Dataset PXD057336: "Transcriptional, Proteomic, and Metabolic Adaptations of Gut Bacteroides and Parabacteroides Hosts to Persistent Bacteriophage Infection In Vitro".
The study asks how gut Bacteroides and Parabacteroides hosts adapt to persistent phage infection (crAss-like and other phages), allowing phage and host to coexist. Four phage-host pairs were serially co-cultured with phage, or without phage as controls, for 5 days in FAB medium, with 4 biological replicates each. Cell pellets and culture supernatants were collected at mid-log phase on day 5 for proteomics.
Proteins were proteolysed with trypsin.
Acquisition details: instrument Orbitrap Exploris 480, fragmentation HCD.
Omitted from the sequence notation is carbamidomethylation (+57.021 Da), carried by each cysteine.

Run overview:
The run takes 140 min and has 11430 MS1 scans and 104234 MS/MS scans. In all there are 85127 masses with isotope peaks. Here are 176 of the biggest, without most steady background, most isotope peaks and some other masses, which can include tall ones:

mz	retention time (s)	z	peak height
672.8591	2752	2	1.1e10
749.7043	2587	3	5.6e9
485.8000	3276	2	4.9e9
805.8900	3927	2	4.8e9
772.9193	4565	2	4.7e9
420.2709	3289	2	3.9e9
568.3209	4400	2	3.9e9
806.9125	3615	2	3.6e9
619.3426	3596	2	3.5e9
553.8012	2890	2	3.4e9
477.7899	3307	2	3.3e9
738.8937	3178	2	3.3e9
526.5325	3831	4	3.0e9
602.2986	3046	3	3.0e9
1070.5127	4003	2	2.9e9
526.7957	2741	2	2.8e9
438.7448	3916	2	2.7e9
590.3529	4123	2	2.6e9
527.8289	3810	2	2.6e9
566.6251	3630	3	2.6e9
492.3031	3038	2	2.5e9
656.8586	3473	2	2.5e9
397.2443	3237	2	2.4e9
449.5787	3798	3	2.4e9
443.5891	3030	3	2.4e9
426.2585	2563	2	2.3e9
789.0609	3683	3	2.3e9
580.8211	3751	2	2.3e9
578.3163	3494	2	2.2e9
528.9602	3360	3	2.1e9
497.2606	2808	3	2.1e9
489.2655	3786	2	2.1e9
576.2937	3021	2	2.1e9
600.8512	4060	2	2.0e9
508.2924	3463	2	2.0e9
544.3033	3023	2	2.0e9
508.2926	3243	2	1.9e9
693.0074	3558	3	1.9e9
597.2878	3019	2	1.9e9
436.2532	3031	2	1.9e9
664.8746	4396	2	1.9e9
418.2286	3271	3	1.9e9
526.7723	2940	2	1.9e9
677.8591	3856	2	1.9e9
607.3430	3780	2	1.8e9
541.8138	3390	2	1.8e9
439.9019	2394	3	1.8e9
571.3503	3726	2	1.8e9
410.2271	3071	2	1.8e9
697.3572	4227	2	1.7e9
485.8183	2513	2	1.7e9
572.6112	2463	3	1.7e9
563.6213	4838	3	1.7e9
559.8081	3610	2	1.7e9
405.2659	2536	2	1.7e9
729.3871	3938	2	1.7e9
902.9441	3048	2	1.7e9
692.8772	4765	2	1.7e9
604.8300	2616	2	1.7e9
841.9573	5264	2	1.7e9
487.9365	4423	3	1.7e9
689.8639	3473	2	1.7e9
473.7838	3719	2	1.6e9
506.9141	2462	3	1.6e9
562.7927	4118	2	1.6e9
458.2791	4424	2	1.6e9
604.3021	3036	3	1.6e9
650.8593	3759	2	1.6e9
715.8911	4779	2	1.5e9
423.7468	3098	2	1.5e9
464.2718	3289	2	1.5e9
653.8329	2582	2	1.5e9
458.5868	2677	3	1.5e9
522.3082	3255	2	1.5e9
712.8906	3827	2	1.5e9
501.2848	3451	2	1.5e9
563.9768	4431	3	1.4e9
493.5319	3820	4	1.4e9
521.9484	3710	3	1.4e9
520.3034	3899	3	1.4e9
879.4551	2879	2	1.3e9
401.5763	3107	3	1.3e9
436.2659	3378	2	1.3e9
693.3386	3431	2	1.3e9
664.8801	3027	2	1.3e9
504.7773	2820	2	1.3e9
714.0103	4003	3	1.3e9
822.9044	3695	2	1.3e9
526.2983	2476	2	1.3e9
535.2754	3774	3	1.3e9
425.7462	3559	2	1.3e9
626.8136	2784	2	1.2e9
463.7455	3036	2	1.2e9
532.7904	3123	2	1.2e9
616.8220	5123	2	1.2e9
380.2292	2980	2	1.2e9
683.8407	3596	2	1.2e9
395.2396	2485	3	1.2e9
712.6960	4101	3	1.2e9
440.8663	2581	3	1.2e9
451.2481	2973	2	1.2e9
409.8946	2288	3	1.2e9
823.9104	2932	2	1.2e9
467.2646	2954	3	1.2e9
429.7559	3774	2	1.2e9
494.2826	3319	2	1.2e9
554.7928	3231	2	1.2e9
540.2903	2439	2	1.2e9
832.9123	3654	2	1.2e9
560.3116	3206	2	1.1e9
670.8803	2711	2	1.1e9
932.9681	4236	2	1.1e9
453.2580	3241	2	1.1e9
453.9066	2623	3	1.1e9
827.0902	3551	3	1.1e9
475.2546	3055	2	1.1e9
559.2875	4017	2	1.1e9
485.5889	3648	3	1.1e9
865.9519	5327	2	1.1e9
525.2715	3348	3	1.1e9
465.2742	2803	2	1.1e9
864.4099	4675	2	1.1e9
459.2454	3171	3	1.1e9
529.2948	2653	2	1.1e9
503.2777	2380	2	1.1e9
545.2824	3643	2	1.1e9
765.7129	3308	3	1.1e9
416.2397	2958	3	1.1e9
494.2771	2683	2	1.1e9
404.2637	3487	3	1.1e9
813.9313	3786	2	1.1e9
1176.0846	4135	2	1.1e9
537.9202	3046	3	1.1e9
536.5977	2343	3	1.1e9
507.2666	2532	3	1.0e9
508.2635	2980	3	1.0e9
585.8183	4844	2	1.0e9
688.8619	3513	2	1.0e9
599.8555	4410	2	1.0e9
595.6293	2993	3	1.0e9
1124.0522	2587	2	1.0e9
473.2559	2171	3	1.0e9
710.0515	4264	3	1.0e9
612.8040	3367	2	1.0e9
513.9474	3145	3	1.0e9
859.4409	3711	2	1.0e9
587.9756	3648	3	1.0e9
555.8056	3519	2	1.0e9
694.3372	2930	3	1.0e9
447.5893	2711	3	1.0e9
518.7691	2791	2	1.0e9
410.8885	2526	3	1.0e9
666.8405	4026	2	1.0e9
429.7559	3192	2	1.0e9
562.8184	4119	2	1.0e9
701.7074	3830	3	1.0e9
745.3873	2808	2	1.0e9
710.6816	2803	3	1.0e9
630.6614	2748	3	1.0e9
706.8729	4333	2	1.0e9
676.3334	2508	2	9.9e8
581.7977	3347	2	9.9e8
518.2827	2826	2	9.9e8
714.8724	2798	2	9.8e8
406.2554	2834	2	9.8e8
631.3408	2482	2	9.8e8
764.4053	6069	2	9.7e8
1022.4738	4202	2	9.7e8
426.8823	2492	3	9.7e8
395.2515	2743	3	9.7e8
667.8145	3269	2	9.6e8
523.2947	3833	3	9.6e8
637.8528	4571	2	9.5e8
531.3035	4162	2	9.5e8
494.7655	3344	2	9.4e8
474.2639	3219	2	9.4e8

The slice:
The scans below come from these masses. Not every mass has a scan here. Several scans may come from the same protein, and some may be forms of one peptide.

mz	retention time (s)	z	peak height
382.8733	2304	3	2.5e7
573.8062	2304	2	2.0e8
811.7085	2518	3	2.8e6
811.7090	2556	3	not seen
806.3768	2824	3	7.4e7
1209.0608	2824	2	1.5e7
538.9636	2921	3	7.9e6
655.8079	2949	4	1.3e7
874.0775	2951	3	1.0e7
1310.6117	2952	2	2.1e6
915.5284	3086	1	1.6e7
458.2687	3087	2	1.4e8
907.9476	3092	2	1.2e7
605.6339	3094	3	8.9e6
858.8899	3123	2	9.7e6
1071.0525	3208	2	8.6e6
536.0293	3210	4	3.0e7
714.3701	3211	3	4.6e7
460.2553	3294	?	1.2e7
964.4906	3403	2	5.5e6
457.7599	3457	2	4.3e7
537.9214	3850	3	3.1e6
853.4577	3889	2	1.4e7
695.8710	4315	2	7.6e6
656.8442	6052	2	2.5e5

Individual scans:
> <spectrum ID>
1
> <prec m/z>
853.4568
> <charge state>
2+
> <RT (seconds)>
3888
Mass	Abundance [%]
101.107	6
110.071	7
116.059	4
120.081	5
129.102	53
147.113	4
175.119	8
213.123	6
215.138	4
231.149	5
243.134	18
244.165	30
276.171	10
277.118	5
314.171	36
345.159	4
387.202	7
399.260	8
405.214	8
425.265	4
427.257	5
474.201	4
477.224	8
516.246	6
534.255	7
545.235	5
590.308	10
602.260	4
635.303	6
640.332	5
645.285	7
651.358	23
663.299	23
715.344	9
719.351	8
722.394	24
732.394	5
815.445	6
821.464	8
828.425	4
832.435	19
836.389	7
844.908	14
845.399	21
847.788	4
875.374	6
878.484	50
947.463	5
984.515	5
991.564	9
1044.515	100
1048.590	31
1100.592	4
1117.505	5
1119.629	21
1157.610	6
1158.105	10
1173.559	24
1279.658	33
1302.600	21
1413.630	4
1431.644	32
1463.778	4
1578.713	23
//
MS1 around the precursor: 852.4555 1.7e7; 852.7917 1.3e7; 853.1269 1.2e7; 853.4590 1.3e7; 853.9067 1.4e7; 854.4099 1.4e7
Possible sequences: {"IEAICAGIGVAPEHIR": "99%"}
Peak annotations: 110.071 immonium H | 175.119 y(1) | 215.138 a(2) | 243.134 b(2) | 314.171 b(3) | 345.159 internal-AIC | 399.260 a(4) | 425.265 y(3) | 427.257 b(4) | 474.201 internal-EAIC | 640.332 y(12)^2+ | 651.358 y(5) | 715.344 b(7) | 722.394 y(6) | 732.394 y(14)^2+ | 821.464 y(7) | 828.425 b(8) | 878.484 y(8) | 984.515 b(10) | 991.564 y(9) | 1048.590 y(10) | 1119.629 y(11) | 1279.658 y(12) | 1463.778 y(14)
Probably co-isolated: KFEEEPDLEIMNGR (2+), giving 276.171 b(2) | 405.214 b(3) | 477.224 y(4) | 534.255 b(4) | 590.308 y(5) | 663.299 b(5) | 719.351 y(6) | 832.435 y(7) | 875.374 b(7) | 947.463 y(8) | 1044.515 y(9) | 1117.505 b(9) | 1173.559 y(10) | 1302.600 y(11) | 1431.644 y(12) | 1578.713 y(13)

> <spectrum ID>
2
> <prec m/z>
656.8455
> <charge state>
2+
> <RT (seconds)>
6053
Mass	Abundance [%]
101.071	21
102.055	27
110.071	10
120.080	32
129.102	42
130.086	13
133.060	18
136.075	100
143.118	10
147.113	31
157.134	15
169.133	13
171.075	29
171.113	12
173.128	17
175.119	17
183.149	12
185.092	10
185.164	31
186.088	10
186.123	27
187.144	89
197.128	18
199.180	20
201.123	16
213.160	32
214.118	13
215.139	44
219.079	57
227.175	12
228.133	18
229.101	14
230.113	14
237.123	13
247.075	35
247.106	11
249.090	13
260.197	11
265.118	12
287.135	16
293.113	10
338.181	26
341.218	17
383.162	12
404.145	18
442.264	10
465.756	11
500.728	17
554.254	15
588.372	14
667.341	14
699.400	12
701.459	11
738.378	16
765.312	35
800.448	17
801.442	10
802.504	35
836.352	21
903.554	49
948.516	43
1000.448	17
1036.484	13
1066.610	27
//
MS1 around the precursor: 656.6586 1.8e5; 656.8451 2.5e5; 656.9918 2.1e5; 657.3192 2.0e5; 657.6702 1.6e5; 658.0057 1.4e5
Possible sequences: {"DMYTTLTQVLK": "99%"}
Peak annotations: 101.071 immonium Q | 129.102 y(1)-H2O | 130.086 y(1)-NH3 | 136.075 immonium Y | 147.113 y(1) | 219.079 a(2) | 247.075 b(2) | 260.197 y(2) | 341.218 internal-QVL | 442.264 internal-LTQV | 588.372 y(5) | 701.459 y(6) | 802.504 y(7) | 903.554 y(8) | 1066.610 y(9)

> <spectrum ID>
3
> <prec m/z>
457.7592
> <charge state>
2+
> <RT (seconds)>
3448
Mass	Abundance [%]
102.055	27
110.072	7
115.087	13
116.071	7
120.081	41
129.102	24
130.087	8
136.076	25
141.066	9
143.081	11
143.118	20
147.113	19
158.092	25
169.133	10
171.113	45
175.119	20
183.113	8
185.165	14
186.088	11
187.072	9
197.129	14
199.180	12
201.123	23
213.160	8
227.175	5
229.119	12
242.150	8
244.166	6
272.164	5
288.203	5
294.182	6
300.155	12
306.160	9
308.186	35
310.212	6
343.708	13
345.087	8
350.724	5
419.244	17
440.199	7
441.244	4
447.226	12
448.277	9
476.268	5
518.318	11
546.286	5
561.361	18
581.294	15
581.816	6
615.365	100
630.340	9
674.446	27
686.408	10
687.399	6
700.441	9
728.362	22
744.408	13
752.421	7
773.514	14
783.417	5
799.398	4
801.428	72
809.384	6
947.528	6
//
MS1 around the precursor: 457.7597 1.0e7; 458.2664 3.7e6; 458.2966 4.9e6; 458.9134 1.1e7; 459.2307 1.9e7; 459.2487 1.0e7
Possible sequences: {"IGEPVLMR": "99%"}
Peak annotations: 102.055 immonium E | 143.118 a(2) | 158.092 y(1)-NH3 | 169.133 internal-PV-CO | 171.113 b(2) | 175.119 y(1) | 185.165 internal-VL-CO | 187.072 internal-GE | 197.129 internal-PV | 213.160 internal-VL | 272.164 a(3) | 300.155 b(3) | 306.160 y(2) | 308.186 y(5)^2+ | 310.212 internal-PVL | 419.244 y(3) | 518.318 y(4) | 615.365 y(5) | 744.408 y(6) | 783.417 y(7)-H2O | 801.428 y(7)
Probably co-isolated: AAVLLTVTK (2+), giving 143.081 b(2) | 147.113 y(1) | 242.150 b(3) | 448.277 y(4) | 561.361 y(5) | 674.446 y(6) | 773.514 y(7)

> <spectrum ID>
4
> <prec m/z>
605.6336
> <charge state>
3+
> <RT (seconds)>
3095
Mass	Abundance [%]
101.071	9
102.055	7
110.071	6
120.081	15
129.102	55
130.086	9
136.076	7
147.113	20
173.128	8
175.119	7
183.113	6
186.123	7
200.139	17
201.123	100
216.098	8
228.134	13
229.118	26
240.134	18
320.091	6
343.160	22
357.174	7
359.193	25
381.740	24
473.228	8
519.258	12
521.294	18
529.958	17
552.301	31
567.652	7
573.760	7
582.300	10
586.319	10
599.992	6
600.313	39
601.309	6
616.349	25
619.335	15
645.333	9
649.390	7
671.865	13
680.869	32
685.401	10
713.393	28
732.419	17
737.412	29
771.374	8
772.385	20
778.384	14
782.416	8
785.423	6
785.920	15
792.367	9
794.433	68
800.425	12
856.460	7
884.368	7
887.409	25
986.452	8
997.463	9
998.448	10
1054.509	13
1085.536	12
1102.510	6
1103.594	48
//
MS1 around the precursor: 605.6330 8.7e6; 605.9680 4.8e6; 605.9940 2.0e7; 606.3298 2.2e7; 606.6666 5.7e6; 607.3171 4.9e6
Possible sequences: {"GRLDGTLSQDGELNPDK": "99%"}
Peak annotations: 101.071 immonium Q | 102.055 immonium E | 129.102 y(1)-H2O | 130.086 y(1)-NH3 | 147.113 y(1) | 357.174 internal-ELN | 359.193 y(3) | 582.300 b(6)-H2O | 586.319 y(5) | 600.313 b(6) | 685.401 a(7) | 713.393 b(7) | 772.385 y(7) | 782.416 b(8)-H2O | 800.425 b(8) | 887.409 y(8) | 997.463 y(9)-H2O | 998.448 y(9)-NH3 | 1102.510 y(10)
Probably co-isolated: DLNIEKPEDLKTATTK (3+), giving 229.118 b(2) | 343.160 b(3) | 521.294 y(5) | 649.390 y(6) | 1054.509 b(9) | 1103.594 y(10)

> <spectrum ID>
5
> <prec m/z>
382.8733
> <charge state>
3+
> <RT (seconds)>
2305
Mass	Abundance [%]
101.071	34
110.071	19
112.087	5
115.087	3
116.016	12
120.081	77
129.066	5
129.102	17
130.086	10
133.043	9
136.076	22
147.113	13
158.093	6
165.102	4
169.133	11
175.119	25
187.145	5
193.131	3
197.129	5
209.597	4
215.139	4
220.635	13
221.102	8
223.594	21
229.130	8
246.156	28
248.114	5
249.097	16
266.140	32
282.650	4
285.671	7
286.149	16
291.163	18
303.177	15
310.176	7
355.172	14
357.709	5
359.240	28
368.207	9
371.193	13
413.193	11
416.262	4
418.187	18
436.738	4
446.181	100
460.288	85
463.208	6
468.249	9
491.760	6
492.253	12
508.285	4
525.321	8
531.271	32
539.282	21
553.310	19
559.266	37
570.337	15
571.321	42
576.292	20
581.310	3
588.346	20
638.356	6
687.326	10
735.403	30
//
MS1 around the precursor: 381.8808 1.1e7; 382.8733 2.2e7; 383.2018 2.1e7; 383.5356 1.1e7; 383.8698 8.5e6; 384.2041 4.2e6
Possible sequences: {"RECIQTLAR": "99%"}
Peak annotations: 101.071 immonium Q | 112.087 immonium R-NH3 | 133.043 immonium C(cam) | 158.093 y(1)-NH3 | 175.119 y(1) | 187.145 internal-TL-CO | 197.129 internal-TL-H2O | 215.139 internal-TL | 223.594 b(3)^2+ | 229.130 y(2)-NH3 | 246.156 y(2) | 285.671 y(5)-H2O^2+ | 286.149 b(2) | 359.240 y(3) | 418.187 a(3) | 446.181 b(3) | 460.288 y(4) | 531.271 a(4) | 559.266 b(4) | 570.337 y(5)-H2O | 571.321 y(5)-NH3 | 588.346 y(5) | 687.326 b(5)
Probably co-isolated: FQHPVAGTYK (3+), giving 147.113 y(1) | 310.176 y(2) | 413.193 b(3) | 468.249 y(4) | 539.282 y(5) | 735.403 y(7)

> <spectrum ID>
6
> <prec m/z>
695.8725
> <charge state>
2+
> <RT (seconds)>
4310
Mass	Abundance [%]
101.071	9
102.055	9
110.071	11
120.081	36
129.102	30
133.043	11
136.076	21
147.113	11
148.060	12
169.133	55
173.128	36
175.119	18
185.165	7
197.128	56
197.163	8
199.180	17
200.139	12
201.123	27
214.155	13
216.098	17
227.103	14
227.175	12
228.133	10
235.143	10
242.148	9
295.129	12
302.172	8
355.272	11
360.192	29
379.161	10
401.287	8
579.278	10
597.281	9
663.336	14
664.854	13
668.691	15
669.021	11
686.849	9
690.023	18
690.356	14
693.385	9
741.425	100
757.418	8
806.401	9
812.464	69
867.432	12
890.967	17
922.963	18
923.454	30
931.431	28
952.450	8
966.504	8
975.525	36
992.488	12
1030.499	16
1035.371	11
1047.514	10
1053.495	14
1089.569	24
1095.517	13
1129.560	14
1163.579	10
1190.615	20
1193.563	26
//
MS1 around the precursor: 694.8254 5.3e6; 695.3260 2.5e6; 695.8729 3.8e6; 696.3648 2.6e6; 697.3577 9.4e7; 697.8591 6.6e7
Possible sequences: {"SLTNYAPNELLR": "98%"}
Peak annotations: 102.055 immonium E | 136.076 immonium Y | 173.128 a(2) | 175.119 y(1) | 201.123 b(2) | 302.172 b(3) | 379.161 internal-TNY | 401.287 y(3) | 579.278 b(5) | 741.425 y(6) | 812.464 y(7) | 975.525 y(8) | 1089.569 y(9) | 1190.615 y(10)

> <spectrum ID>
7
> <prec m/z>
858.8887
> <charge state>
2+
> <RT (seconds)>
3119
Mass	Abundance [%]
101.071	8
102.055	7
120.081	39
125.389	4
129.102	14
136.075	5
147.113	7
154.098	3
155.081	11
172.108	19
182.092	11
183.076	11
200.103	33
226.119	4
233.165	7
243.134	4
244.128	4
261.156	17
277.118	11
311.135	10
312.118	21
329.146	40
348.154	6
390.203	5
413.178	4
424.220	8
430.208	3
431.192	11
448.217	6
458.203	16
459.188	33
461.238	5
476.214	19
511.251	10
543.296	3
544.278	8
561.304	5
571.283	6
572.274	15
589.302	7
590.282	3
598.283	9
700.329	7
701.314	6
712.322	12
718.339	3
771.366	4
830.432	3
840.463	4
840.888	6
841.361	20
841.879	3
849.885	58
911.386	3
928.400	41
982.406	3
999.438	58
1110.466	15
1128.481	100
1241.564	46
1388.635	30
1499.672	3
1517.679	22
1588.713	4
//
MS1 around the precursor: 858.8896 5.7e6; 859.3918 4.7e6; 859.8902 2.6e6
Possible sequences: {"QAEFIEASENSSYNK": "99%"}
Peak annotations: 101.071 a(1) | 102.055 immonium E | 120.081 immonium F | 129.102 y(1)-H2O | 136.075 immonium Y | 147.113 y(1) | 172.108 a(2) | 182.092 b(2)-H2O | 183.076 b(2)-NH3 | 200.103 b(2) | 243.134 internal-IE | 244.128 y(2)-NH3 | 261.156 y(2) | 277.118 internal-EF | 311.135 b(3)-H2O | 312.118 b(3)-NH3 | 329.146 b(3) | 348.154 internal-AEF | 390.203 internal-EFI | 424.220 y(3) | 448.217 a(4) | 458.203 b(4)-H2O | 459.188 b(4)-NH3 | 461.238 internal-AEFI | 476.214 b(4) | 511.251 y(4) | 561.304 a(5) | 571.283 b(5)-H2O | 572.274 b(5)-NH3 | 589.302 b(5) | 598.283 y(5) | 700.329 b(6)-H2O | 701.314 b(6)-NH3 | 712.322 y(6) | 718.339 b(6) | 771.366 b(7)-H2O | 841.361 y(7) | 849.885 parent-H2O^2+ | 928.400 y(8) | 982.406 y(9)-NH3 | 999.438 y(9) | 1110.466 y(10)-H2O | 1128.481 y(10) | 1241.564 y(11) | 1388.635 y(12) | 1499.672 y(13)-H2O | 1517.679 y(13) | 1588.713 y(14)

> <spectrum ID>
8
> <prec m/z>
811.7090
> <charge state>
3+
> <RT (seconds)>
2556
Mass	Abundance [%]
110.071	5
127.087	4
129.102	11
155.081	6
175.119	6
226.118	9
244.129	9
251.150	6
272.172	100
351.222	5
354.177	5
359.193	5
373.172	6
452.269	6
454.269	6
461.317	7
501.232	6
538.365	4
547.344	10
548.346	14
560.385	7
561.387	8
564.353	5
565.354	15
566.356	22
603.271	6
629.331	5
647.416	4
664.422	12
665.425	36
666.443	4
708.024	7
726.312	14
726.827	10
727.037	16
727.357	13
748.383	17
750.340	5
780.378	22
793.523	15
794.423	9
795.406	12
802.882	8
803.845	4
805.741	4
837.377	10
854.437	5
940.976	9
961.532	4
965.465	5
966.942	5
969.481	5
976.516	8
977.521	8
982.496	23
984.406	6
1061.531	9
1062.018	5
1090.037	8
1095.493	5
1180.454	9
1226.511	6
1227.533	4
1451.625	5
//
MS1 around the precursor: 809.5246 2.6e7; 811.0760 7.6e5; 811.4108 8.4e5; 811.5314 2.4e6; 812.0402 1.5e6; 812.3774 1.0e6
Possible sequences: {"SGVEQKPQQPQNQM(+15.99)SFSEDPR": "99%"}
Peak annotations: 175.119 y(1) | 226.118 b(3)-H2O | 244.129 b(3) | 272.172 y(2) | 354.177 internal-PQQ | 373.172 b(4) | 501.232 b(5) | 603.271 y(5) | 629.331 b(6) | 726.312 y(12)^2+ | 750.340 y(6) | 837.377 y(7) | 854.437 b(8) | 965.465 b(9)-NH3 | 966.942 y(16)^2+ | 982.496 b(9) | 984.406 y(8) | 1061.531 b(10)-H2O | 1095.493 y(18)^2+ | 1226.511 y(10) | 1451.625 y(12)

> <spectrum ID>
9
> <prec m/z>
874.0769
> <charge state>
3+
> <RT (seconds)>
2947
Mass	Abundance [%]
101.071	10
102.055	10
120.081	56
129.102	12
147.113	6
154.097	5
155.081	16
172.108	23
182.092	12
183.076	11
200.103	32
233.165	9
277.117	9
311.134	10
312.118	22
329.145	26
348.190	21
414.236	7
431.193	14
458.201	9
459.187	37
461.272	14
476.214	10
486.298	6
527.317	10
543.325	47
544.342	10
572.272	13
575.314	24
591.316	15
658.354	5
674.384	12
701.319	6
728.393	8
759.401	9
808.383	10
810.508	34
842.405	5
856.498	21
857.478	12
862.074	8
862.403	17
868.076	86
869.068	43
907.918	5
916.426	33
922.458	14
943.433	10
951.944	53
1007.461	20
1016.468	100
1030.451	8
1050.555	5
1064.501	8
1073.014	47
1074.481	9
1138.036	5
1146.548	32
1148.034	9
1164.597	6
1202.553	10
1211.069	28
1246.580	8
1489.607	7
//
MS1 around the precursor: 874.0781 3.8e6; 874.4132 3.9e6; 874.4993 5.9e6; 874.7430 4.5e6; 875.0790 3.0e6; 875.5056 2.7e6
Compared with scan 7, this peptide measures about 903.45 Da heavier. Shared peaks include that scan's b(2), b(3), b(4) and y(1). Moved by the same mass: that scan's y(2) to 1164.597 (y(10) here).
Possible sequences: {"QAEFIEASENSSYNKYTDGPNKK": "99%"}
Peak annotations: 101.071 a(1) | 102.055 immonium E | 120.081 immonium F | 129.102 y(1)-H2O | 147.113 y(1) | 155.081 internal-GP | 172.108 a(2) | 182.092 b(2)-H2O | 183.076 b(2)-NH3 | 200.103 b(2) | 277.117 internal-EF | 311.134 b(3)-H2O | 312.118 b(3)-NH3 | 329.145 b(3) | 458.201 b(4)-H2O | 459.187 b(4)-NH3 | 476.214 b(4) | 486.298 y(4) | 543.325 y(5) | 572.272 b(5)-NH3 | 658.354 y(6) | 701.319 b(6)-NH3 | 759.401 y(7) | 808.383 y(14)^2+ | 868.076 parent-H2O^3+ | 907.918 y(16)-NH3^2+ | 916.426 y(16)^2+ | 922.458 y(8) | 943.433 y(17)-NH3^2+ | 951.944 y(17)^2+ | 1007.461 y(18)-H2O^2+ | 1016.468 y(18)^2+ | 1030.451 b(18)-H2O^2+ | 1050.555 y(9) | 1064.501 y(19)-NH3^2+ | 1073.014 y(19)^2+ | 1138.036 y(20)-NH3^2+ | 1146.548 y(20)^2+ | 1164.597 y(10) | 1202.553 y(21)-NH3^2+ | 1211.069 y(21)^2+ | 1246.580 y(22)^2+

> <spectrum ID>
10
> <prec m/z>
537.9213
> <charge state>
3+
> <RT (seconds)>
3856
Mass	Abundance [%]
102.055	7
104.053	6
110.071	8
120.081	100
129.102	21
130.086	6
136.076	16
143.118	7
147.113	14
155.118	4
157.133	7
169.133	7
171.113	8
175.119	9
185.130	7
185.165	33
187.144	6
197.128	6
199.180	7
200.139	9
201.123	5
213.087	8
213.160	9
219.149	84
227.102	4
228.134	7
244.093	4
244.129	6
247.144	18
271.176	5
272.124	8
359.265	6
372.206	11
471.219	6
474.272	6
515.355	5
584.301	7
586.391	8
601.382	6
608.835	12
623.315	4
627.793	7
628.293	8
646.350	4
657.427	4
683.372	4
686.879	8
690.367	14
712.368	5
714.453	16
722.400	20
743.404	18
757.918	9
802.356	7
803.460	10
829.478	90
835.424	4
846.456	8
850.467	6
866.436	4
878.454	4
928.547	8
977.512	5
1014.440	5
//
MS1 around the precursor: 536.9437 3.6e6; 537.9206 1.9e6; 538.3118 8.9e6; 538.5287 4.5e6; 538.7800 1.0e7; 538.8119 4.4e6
Possible sequences: {"ENICDIDKDFVSR via the M+1 peak": "50%"}
Peak annotations: 102.055 a(1) | 120.081 immonium F | 175.119 y(1) | 244.093 b(2) | 623.315 y(5) | 627.793 y(10)^2+ | 628.293 y(10)^2+ isotope | 866.436 y(7)

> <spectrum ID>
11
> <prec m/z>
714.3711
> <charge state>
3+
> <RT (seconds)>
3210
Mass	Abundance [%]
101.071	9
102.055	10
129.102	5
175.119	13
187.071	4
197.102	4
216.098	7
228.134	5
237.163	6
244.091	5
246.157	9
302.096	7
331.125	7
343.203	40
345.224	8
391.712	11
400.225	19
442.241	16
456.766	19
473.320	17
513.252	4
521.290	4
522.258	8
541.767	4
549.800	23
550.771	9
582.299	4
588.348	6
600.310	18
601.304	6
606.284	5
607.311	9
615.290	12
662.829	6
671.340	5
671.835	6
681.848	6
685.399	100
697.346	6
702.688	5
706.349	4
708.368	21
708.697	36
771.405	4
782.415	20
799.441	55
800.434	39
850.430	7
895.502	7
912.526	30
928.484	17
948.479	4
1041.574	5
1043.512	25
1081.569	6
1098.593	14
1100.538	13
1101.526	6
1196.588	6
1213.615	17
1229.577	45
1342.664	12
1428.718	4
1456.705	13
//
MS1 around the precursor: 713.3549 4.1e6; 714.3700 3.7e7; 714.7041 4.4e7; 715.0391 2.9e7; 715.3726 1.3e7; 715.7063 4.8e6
Against scan 4, the neutral mass is about 326.21 Da heavier. Recurring here: scan 4's b(6) and b(8). Moved by the same mass: scan 4's y(1) to 473.320 (y(4) here), y(3) to 685.399 (y(6) here), y(5) to 912.526 (y(8) here), y(7) to 1098.593 (y(10) here), y(8) to 1213.615 (y(11) here).
Possible sequences: {"GRLDGTLSQDGELNPDKVAR": "99%"}
Peak annotations: 101.071 immonium Q | 102.055 immonium E | 175.119 y(1) | 187.071 internal-GE | 197.102 b(2)-NH3 | 216.098 internal-SQ | 228.134 internal-LN | 237.163 y(4)^2+ | 244.091 internal-QD | 246.157 y(2) | 302.096 internal-DGE | 331.125 internal-SQD | 343.203 y(6)^2+ | 345.224 y(3) | 391.712 b(8)-H2O^2+ | 400.225 y(7)^2+ | 442.241 b(4) | 456.766 y(8)^2+ | 473.320 y(4) | 513.252 b(10)-H2O^2+ | 521.290 y(9)^2+ | 522.258 b(10)^2+ | 541.767 b(11)-H2O^2+ | 549.800 y(10)^2+ | 550.771 b(11)^2+ | 582.299 b(6)-H2O | 588.348 y(5) | 600.310 b(6) | 606.284 b(12)-H2O^2+ | 607.311 y(11)^2+ | 615.290 b(12)^2+ | 662.829 b(13)-H2O^2+ | 671.340 y(12)^2+ | 671.835 b(13)^2+ | 685.399 y(6) | 706.349 y(13)-NH3^2+ | 708.368 parent-H2O^3+ | 708.697 parent-NH3^3+ | 771.405 y(14)^2+ | 782.415 b(8)-H2O | 799.441 y(7) | 800.434 b(8) | 850.430 y(16)^2+ | 895.502 y(8)-NH3 | 912.526 y(8) | 928.484 b(9) | 948.479 b(18)^2+ | 1041.574 y(9) | 1043.512 b(10) | 1081.569 y(10)-NH3 | 1098.593 y(10) | 1100.538 b(11) | 1196.588 y(11)-NH3 | 1213.615 y(11) | 1229.577 b(12) | 1342.664 b(13) | 1428.718 y(13) | 1456.705 b(14)

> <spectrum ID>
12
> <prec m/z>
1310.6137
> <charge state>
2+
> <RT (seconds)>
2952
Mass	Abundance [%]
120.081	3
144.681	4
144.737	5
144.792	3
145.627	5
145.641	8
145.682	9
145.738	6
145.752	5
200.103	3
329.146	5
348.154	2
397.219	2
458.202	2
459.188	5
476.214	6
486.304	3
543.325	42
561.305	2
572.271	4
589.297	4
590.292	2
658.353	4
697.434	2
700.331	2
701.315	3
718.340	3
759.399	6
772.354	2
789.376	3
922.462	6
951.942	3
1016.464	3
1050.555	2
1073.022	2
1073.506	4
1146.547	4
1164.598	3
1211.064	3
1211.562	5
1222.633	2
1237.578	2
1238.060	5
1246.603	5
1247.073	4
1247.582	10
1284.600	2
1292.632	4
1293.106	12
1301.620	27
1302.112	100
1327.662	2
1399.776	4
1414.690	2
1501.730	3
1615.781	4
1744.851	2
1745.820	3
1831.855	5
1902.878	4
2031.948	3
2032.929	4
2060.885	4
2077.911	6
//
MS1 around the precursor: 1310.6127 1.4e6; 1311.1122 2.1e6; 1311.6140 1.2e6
Same neutral mass as scan 9, in a different charge state and at about the same time. Shared peaks include scan 9's y(8), y(9), y(10), y(17)^2+, y(18)^2+, y(19)^2+, y(20)^2+ and y(21)^2+.
Possible sequences: {"QAEFIEASENSSYNKYTDGPNKK": "99%"}
Peak annotations: 120.081 immonium F | 200.103 b(2) | 329.146 b(3) | 348.154 internal-AEF | 397.219 internal-GPNK | 458.202 b(4)-H2O | 459.188 b(4)-NH3 | 476.214 b(4) | 486.304 y(4) | 543.325 y(5) | 561.305 a(5) | 572.271 b(5)-NH3 | 589.297 b(5) | 658.353 y(6) | 700.331 b(6)-H2O | 701.315 b(6)-NH3 | 718.340 b(6) | 759.399 y(7) | 772.354 b(7)-NH3 | 789.376 b(7) | 922.462 y(8) | 951.942 y(17)^2+ | 1016.464 y(18)^2+ | 1050.555 y(9) | 1073.022 y(19)^2+ | 1146.547 y(20)^2+ | 1164.598 y(10) | 1211.064 y(21)^2+ | 1211.562 y(21)^2+ isotope | 1238.060 y(22)-NH3^2+ | 1301.620 parent-H2O^2+ | 1302.112 parent-NH3^2+ | 1327.662 y(11) | 1414.690 y(12) | 1501.730 y(13) | 1615.781 y(14) | 1831.855 y(16) | 1902.878 y(17) | 2031.948 y(18) | 2060.885 b(18)-NH3 | 2077.911 b(18)

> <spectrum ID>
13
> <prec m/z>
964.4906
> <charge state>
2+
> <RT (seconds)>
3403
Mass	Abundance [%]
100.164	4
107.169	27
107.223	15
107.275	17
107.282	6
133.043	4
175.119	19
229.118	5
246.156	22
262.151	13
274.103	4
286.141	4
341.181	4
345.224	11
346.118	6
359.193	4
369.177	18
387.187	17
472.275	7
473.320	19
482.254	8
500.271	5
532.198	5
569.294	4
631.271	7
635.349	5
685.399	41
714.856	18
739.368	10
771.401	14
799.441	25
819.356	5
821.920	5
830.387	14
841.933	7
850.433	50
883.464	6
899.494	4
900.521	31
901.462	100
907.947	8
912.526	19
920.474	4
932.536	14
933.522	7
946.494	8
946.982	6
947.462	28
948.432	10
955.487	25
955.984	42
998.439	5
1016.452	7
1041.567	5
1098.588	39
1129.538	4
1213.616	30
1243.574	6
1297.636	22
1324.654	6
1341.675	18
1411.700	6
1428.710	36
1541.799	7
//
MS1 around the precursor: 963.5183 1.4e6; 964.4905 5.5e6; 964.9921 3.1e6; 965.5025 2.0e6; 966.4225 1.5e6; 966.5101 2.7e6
Relative to scan 11, the neutral mass is about 213.12 Da lighter. Recurring here: that scan's y(7), y(8), y(9), y(10), y(11), y(13), y(14)^2+ and y(16)^2+. Moved by the same mass: that scan's b(4) to 229.118 (b(2) here), b(6) to 387.187 (b(4) here), b(10) to 830.387 (b(8) here), b(12) to 1016.452 (b(10) here), b(13) to 1129.538 (b(11) here).
Possible sequences: {"LDGTLSQDGELNPDKVAR": "99%"}
Peak annotations: 175.119 y(1) | 229.118 b(2) | 246.156 y(2) | 274.103 internal-DGT | 286.141 b(3) | 341.181 internal-PDK | 345.224 y(3) | 359.193 a(4) | 369.177 b(4)-H2O | 387.187 b(4) | 472.275 a(5) | 473.320 y(4) | 500.271 b(5) | 569.294 b(6)-H2O | 685.399 y(6) | 714.856 y(13)^2+ | 771.401 y(14)^2+ | 799.441 y(7) | 821.920 y(15)^2+ | 830.387 b(8) | 850.433 y(16)^2+ | 907.947 y(17)^2+ | 912.526 y(8) | 955.487 parent-H2O^2+ | 955.984 parent-H2O^2+ isotope | 998.439 b(10)-H2O | 1016.452 b(10) | 1041.567 y(9) | 1098.588 y(10) | 1129.538 b(11) | 1213.616 y(11) | 1243.574 b(12) | 1324.654 y(12)-NH3 | 1341.675 y(12) | 1428.710 y(13) | 1541.799 y(14)

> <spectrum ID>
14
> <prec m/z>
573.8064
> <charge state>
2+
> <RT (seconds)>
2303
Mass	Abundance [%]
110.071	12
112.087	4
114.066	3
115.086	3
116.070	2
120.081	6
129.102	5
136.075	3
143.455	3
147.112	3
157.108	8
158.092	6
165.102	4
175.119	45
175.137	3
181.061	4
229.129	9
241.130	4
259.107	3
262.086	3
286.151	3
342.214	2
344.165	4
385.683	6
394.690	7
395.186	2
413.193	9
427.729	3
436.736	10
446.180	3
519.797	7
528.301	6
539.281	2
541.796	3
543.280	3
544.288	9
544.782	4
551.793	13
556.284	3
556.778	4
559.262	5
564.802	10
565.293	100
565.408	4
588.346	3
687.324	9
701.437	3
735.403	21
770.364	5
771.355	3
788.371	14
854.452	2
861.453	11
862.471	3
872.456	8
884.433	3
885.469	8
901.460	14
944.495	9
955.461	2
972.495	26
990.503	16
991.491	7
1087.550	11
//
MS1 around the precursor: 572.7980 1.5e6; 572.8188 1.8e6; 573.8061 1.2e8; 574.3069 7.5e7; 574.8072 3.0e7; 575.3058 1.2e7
The same neutral mass as scan 5, at another charge and at about the same time. Shared peaks include scan 5's b(2), b(3), b(4), b(5), y(1) and y(5).
Possible sequences: {"RECIQTLAR": "99%"}
Peak annotations: 112.087 immonium R-NH3 | 157.108 y(1)-H2O | 158.092 y(1)-NH3 | 175.119 y(1) | 229.129 y(2)-NH3 | 286.151 b(2) | 342.214 y(3)-NH3 | 344.165 b(5)^2+ | 385.683 b(6)-H2O^2+ | 394.690 b(6)^2+ | 446.180 b(3) | 559.262 b(4) | 564.802 parent-H2O^2+ | 565.293 parent-NH3^2+ | 588.346 y(5) | 687.324 b(5) | 701.437 y(6) | 770.364 b(6)-H2O | 788.371 b(6) | 861.453 y(7) | 884.433 b(7)-NH3 | 901.460 b(7) | 944.495 a(8) | 955.461 b(8)-NH3 | 972.495 b(8) | 990.503 y(8)
Probably co-isolated: FQHPVAGTYK (2+), giving 147.112 y(1) | 413.193 b(3) | 539.281 y(5) | 735.403 y(7) | 872.456 y(8)

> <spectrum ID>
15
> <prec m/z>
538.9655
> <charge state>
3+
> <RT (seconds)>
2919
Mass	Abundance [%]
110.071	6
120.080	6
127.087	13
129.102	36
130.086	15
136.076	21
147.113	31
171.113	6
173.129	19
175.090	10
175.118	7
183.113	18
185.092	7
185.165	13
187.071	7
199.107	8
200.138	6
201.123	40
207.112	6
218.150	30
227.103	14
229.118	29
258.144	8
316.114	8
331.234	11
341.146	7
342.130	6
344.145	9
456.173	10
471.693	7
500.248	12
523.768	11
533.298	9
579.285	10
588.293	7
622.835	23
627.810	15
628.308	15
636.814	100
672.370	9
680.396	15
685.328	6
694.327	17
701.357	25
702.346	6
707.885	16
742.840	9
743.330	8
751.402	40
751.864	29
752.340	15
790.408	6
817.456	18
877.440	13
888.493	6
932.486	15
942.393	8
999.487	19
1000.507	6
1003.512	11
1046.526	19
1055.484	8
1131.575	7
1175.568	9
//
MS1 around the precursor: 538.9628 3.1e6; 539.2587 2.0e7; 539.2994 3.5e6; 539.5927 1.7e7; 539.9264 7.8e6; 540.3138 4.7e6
Possible sequences: {"ISAVLQDADKQAVTR": "99%"}
Peak annotations: 173.129 a(2) | 175.118 y(1) | 183.113 b(2)-H2O | 201.123 b(2) | 258.144 internal-SAV | 533.298 parent-NH3^3+ | 622.835 y(11)^2+ | 672.370 y(12)^2+ | 707.885 y(13)^2+ | 751.402 y(14)^2+ | 817.456 y(7) | 888.493 y(8) | 1003.512 y(9) | 1131.575 y(10)

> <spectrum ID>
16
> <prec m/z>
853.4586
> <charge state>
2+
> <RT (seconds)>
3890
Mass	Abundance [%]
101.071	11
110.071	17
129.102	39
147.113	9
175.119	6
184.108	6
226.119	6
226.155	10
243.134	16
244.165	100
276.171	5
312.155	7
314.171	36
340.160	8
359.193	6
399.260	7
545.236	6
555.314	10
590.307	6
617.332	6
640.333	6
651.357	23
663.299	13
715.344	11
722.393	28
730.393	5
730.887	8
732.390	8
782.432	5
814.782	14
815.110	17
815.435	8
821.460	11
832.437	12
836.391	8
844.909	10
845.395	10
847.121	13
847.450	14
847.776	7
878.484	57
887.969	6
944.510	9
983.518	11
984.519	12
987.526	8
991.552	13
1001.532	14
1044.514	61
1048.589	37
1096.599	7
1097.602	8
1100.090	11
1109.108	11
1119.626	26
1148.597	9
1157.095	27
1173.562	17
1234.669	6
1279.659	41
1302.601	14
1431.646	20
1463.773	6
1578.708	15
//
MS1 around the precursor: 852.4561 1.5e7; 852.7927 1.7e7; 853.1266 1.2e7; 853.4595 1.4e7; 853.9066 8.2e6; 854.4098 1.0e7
Same precursor as scan 1 and at about the same time. The peaks in common include scan 1's y(7), y(8), y(10), y(11), y(12), y(12)^2+, y(14) and y(14)^2+.
Possible sequences: {"IEAICAGIGVAPEHIR": "99%"}
Peak annotations: 110.071 immonium H | 175.119 y(1) | 243.134 b(2) | 314.171 b(3) | 640.333 y(12)^2+ | 651.357 y(5) | 715.344 b(7) | 722.393 y(6) | 732.390 y(14)^2+ | 821.460 y(7) | 878.484 y(8) | 984.519 b(10) | 1048.589 y(10) | 1119.626 y(11) | 1279.659 y(12) | 1463.773 y(14)

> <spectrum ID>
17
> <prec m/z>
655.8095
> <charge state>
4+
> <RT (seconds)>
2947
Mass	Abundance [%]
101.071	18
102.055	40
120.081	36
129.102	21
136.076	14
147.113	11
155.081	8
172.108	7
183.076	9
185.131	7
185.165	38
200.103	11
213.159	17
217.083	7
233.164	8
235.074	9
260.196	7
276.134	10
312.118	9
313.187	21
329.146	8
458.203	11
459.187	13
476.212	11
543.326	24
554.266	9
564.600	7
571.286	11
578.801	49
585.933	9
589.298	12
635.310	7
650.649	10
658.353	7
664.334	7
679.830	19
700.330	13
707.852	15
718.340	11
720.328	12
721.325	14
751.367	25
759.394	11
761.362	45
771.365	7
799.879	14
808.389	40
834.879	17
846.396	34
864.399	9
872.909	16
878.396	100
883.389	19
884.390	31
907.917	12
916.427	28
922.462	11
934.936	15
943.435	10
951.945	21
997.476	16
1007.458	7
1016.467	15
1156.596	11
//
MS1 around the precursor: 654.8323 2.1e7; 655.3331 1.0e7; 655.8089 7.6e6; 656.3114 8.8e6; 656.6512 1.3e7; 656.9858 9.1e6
The same neutral mass as scan 9, in a different charge state and at about the same time. Recurring here: that scan's y(5), y(6), y(7), y(8), y(14)^2+, y(16)^2+, y(17)^2+ and y(18)^2+.
Possible sequences: {"QAEFIEASENSSYNKYTDGPNKK": "99%"}
Peak annotations: 101.071 a(1) | 102.055 immonium E | 120.081 immonium F | 129.102 y(1)-H2O | 136.076 immonium Y | 147.113 y(1) | 155.081 internal-GP | 172.108 a(2) | 183.076 b(2)-NH3 | 200.103 b(2) | 217.083 internal-SE | 312.118 b(3)-NH3 | 329.146 b(3) | 458.203 b(4)-H2O | 459.187 b(4)-NH3 | 476.212 b(4) | 543.326 y(5) | 571.286 b(5)-H2O | 589.298 b(5) | 658.353 y(6) | 664.334 y(11)^2+ | 700.330 b(6)-H2O | 707.852 y(12)^2+ | 718.340 b(6) | 751.367 y(13)^2+ | 759.394 y(7) | 771.365 b(7)-H2O | 799.879 y(14)-NH3^2+ | 808.389 y(14)^2+ | 864.399 y(15)-NH3^2+ | 872.909 y(15)^2+ | 907.917 y(16)-NH3^2+ | 916.427 y(16)^2+ | 922.462 y(8) | 943.435 y(17)-NH3^2+ | 951.945 y(17)^2+ | 1007.458 y(18)-H2O^2+ | 1016.467 y(18)^2+

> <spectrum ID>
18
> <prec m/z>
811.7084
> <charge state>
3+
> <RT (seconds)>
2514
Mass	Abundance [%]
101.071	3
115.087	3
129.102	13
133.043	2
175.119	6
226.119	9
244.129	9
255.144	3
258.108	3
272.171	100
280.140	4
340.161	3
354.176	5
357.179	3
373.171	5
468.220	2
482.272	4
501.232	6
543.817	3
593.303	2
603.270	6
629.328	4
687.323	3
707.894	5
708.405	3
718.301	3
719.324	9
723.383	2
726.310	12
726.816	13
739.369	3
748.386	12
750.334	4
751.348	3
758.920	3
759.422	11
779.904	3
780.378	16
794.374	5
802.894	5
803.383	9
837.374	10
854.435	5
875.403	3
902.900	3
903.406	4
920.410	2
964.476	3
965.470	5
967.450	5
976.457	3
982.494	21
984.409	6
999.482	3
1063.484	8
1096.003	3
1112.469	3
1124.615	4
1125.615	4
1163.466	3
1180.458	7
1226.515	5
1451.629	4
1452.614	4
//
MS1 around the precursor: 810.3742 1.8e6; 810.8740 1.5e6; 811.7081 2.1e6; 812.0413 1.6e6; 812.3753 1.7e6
Same precursor as scan 8. Shared peaks include that scan's y(2), y(5), y(6), y(7), y(8), y(10), y(12) and y(12)^2+.
Possible sequences: {"SGVEQKPQQPQNQM(+15.99)SFSEDPR": "99%"}
Peak annotations: 101.071 immonium Q | 175.119 y(1) | 226.119 b(3)-H2O | 244.129 b(3) | 255.144 y(2)-NH3 | 258.108 internal-EQ | 272.171 y(2) | 340.161 internal-PQN | 354.176 internal-PQQ | 357.179 internal-VEQ | 373.171 b(4) | 468.220 internal-QPQN | 482.272 internal-QKPQ | 501.232 b(5) | 603.270 y(5) | 629.328 b(6) | 726.310 y(12)^2+ | 726.816 y(12)^2+ isotope | 750.334 y(6) | 837.374 y(7) | 854.435 b(8) | 902.900 y(15)^2+ | 903.406 y(15)^2+ isotope | 920.410 y(8)-CH4SO | 964.476 b(9)-H2O | 965.470 b(9)-NH3 | 982.494 b(9) | 984.409 y(8) | 1112.469 y(9) | 1226.515 y(10) | 1451.629 y(12)

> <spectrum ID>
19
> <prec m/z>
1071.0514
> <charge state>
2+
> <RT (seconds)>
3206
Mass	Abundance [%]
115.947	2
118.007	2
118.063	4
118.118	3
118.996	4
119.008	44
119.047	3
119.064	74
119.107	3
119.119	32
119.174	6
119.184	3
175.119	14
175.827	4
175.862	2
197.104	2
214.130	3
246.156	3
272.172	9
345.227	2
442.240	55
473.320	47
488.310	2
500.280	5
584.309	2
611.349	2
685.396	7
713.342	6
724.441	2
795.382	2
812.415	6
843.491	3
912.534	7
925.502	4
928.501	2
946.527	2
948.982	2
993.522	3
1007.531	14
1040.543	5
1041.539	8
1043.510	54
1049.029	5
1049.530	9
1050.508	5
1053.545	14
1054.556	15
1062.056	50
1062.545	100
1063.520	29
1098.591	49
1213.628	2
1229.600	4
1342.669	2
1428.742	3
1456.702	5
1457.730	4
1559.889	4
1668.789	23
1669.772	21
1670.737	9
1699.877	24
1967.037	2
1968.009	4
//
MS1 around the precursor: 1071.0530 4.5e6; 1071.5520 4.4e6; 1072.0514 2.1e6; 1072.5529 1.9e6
Same neutral mass as scan 11, at another charge and at about the same time. The peaks in common include scan 11's y(1), y(2), y(3), y(4), y(6), y(8), y(10) and y(11).
Possible sequences: {"GRLDGTLSQDGELNPDKVAR": "99%"}
Peak annotations: 175.119 y(1) | 197.104 b(2)-NH3 | 214.130 b(2) | 246.156 y(2) | 345.227 y(3) | 442.240 b(4) | 473.320 y(4) | 685.396 y(6) | 912.534 y(8) | 928.501 b(9) | 1043.510 b(10) | 1062.056 parent-H2O^2+ | 1062.545 parent-NH3^2+ | 1098.591 y(10) | 1213.628 y(11) | 1342.669 b(13) | 1456.702 b(14) | 1668.789 b(16) | 1699.877 y(16)

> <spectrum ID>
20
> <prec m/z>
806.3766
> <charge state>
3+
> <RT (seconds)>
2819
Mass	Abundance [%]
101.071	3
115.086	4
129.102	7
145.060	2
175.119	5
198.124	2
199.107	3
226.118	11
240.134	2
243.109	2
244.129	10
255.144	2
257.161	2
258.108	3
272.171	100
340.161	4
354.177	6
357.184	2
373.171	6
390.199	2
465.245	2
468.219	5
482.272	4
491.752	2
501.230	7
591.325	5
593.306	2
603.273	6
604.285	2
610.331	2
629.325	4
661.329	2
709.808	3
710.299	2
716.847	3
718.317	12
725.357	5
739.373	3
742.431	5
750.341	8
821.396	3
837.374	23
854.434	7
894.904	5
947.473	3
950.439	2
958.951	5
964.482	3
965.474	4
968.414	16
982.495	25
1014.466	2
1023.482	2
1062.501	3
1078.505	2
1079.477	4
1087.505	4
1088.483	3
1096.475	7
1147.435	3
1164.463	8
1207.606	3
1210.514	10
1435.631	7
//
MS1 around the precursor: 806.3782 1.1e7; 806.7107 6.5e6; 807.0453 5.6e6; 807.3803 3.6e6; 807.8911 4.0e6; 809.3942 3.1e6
Relative to scan 18, the neutral mass is about 16.00 Da lighter. The peaks in common include scan 18's b(6), b(8), b(9), y(1), y(2), y(5), y(6) and y(7). Moved by the same mass, divided by the ion's charge: that scan's y(8) to 968.414, y(9) to 1096.475, y(10) to 1210.514, y(12) to 1435.631, y(12)^2+ to 718.317.
Possible sequences: {"SGVEQKPQQPQNQMSFSEDPR": "99%"}
Peak annotations: 101.071 immonium Q | 145.060 b(2) | 175.119 y(1) | 226.118 b(3)-H2O | 243.109 internal-QN | 244.129 b(3) | 255.144 y(2)-NH3 | 257.161 internal-QK | 258.108 internal-EQ | 272.171 y(2) | 340.161 internal-PQN | 354.177 internal-PQQ | 373.171 b(4) | 468.219 internal-QPQN | 482.272 internal-QKPQ | 491.752 b(9)^2+ | 501.230 b(5) | 603.273 y(5) | 629.325 b(6) | 661.329 b(12)^2+ | 709.808 y(12)-NH3^2+ | 716.847 b(13)-NH3^2+ | 718.317 y(12)^2+ | 725.357 b(13)^2+ | 750.341 y(6) | 837.374 y(7) | 854.434 b(8) | 894.904 y(15)^2+ | 950.439 y(16)-NH3^2+ | 958.951 y(16)^2+ | 964.482 b(9)-H2O | 965.474 b(9)-NH3 | 968.414 y(8) | 982.495 b(9) | 1014.466 y(17)-NH3^2+ | 1087.505 y(18)^2+ | 1096.475 y(9) | 1207.606 b(11) | 1210.514 y(10) | 1435.631 y(12)

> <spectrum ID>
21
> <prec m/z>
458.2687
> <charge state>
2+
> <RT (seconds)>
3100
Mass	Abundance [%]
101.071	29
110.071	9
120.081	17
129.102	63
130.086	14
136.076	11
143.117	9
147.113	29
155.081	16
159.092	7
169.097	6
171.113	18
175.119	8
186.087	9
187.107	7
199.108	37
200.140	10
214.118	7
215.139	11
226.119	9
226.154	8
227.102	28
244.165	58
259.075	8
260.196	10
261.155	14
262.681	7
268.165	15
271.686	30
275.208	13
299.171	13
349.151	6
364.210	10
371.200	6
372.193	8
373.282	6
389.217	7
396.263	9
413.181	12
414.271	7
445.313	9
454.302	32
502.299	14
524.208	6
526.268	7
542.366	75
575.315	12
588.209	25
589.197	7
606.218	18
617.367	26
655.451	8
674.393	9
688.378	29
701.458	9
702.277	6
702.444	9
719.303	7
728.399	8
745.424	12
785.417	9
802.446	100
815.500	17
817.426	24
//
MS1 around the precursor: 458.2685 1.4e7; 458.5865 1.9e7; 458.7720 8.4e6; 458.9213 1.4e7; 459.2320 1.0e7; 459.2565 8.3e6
Possible sequences: {"IGQYPLPK": "99%"}
Peak annotations: 101.071 immonium Q | 129.102 y(1)-H2O | 130.086 y(1)-NH3 | 136.076 immonium Y | 143.117 a(2) | 147.113 y(1) | 171.113 b(2) | 226.154 y(2)-H2O | 244.165 y(2) | 299.171 b(3) | 349.151 internal-GQY | 454.302 y(4) | 617.367 y(5) | 728.399 y(6)-NH3 | 745.424 y(6) | 785.417 y(7)-NH3 | 802.446 y(7)

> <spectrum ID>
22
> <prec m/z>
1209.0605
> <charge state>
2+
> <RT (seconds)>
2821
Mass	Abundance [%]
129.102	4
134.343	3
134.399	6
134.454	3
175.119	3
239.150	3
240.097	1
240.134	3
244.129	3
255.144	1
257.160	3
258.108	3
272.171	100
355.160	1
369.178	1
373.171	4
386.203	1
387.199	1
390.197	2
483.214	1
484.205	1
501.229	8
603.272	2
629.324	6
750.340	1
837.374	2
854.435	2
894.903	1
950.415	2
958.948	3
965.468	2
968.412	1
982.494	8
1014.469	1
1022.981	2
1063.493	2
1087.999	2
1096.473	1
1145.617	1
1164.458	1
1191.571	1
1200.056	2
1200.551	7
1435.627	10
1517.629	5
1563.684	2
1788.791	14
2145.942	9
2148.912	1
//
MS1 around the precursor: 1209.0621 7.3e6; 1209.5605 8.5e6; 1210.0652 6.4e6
The same neutral mass as scan 20, in a different charge state and at about the same time. Shared peaks include scan 20's y(5), y(6), y(7), y(8), y(9), y(12), y(15)^2+ and y(16)^2+.
Possible sequences: {"SGVEQKPQQPQNQMSFSEDPR": "99%"}
Peak annotations: 175.119 y(1) | 240.097 internal-EQ-H2O | 244.129 b(3) | 255.144 y(2)-NH3 | 257.160 internal-QK | 258.108 internal-EQ | 272.171 y(2) | 355.160 b(4)-H2O | 373.171 b(4) | 386.203 internal-EQK | 387.199 y(3) | 483.214 b(5)-H2O | 484.205 b(5)-NH3 | 501.229 b(5) | 603.272 y(5) | 629.324 b(6) | 750.340 y(6) | 837.374 y(7) | 854.435 b(8) | 894.903 y(15)^2+ | 958.948 y(16)^2+ | 965.468 b(9)-NH3 | 968.412 y(8) | 982.494 b(9) | 1014.469 y(17)-NH3^2+ | 1022.981 y(17)^2+ | 1096.473 y(9) | 1200.056 parent-H2O^2+ | 1200.551 parent-NH3^2+ | 1435.627 y(12) | 1563.684 y(13) | 1788.791 y(15) | 2145.942 b(19)

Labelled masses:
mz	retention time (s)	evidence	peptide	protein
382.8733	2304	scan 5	RECIQTLAR	Indolepyruvate oxidoreductase subunit IorA (A0A414LL48)
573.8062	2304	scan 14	RECIQTLAR	Indolepyruvate oxidoreductase subunit IorA (A0A414LL48)
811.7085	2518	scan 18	SGVEQKPQQPQNQM(+15.99)SFSEDPR	Indolepyruvate oxidoreductase subunit IorA (A0A414LL48)
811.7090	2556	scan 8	SGVEQKPQQPQNQM(+15.99)SFSEDPR	Indolepyruvate oxidoreductase subunit IorA (A0A414LL48)
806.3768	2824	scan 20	SGVEQKPQQPQNQMSFSEDPR	Indolepyruvate oxidoreductase subunit IorA (A0A414LL48)
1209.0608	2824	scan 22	SGVEQKPQQPQNQMSFSEDPR	Indolepyruvate oxidoreductase subunit IorA (A0A414LL48)
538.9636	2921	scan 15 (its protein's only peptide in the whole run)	ISAVLQDADKQAVTR	T9SS C-terminal target domain-containing protein (A0A6N2UYL4) (rests on one peptide)
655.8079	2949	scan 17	QAEFIEASENSSYNKYTDGPNKK	Indolepyruvate oxidoreductase subunit IorA (A0A414LL48)
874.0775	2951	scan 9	QAEFIEASENSSYNKYTDGPNKK	Indolepyruvate oxidoreductase subunit IorA (A0A414LL48)
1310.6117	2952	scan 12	QAEFIEASENSSYNKYTDGPNKK	Indolepyruvate oxidoreductase subunit IorA (A0A414LL48)
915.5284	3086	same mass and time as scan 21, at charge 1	IGQYPLPK	Indolepyruvate oxidoreductase subunit IorA (A0A414LL48)
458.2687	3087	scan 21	IGQYPLPK	Indolepyruvate oxidoreductase subunit IorA (A0A414LL48)
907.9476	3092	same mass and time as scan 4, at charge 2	GRLDGTLSQDGELNPDK	Indolepyruvate oxidoreductase subunit IorA (A0A414LL48)
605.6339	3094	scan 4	GRLDGTLSQDGELNPDK	Indolepyruvate oxidoreductase subunit IorA (A0A414LL48)
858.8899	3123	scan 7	QAEFIEASENSSYNK	Indolepyruvate oxidoreductase subunit IorA (A0A414LL48)
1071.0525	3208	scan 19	GRLDGTLSQDGELNPDKVAR	Indolepyruvate oxidoreductase subunit IorA (A0A414LL48)
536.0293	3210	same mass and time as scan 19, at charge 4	GRLDGTLSQDGELNPDKVAR	Indolepyruvate oxidoreductase subunit IorA (A0A414LL48)
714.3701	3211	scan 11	GRLDGTLSQDGELNPDKVAR	Indolepyruvate oxidoreductase subunit IorA (A0A414LL48)
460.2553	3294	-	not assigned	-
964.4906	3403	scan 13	LDGTLSQDGELNPDKVAR	Indolepyruvate oxidoreductase subunit IorA (A0A414LL48)
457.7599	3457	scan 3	IGEPVLMR	Indolepyruvate oxidoreductase subunit IorA (A0A414LL48)
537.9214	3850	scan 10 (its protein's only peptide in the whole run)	ENICDIDKDFVSR via the M+1 peak (only a guess)	histidine kinase (A0A6N2VQU1), if the peptide is right (rests on one peptide)
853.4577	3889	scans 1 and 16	IEAICAGIGVAPEHIR	Indolepyruvate oxidoreductase subunit IorA (A0A414LL48)
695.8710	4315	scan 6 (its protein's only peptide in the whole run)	SLTNYAPNELLR	histidine kinase (A0A6N2VQU1) (rests on one peptide)
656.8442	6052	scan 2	DMYTTLTQVLK	Indolepyruvate oxidoreductase subunit IorA (A0A414LL48)

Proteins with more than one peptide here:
- Scans 1, 2, 3, 4, 5, 7, 8, 9, 11, 12, 13, 14, 16, 17, 18, 19, 20, 21 and 22: 11 peptides of Indolepyruvate oxidoreductase subunit IorA (DW712_01160, A0A414LL48, Bacteroides intestinalis). These scans cover residues 156-163, 173-193, 213-235, 263-270, 309-328, 359-369, 470-485 and 517-525 of its 530 residues.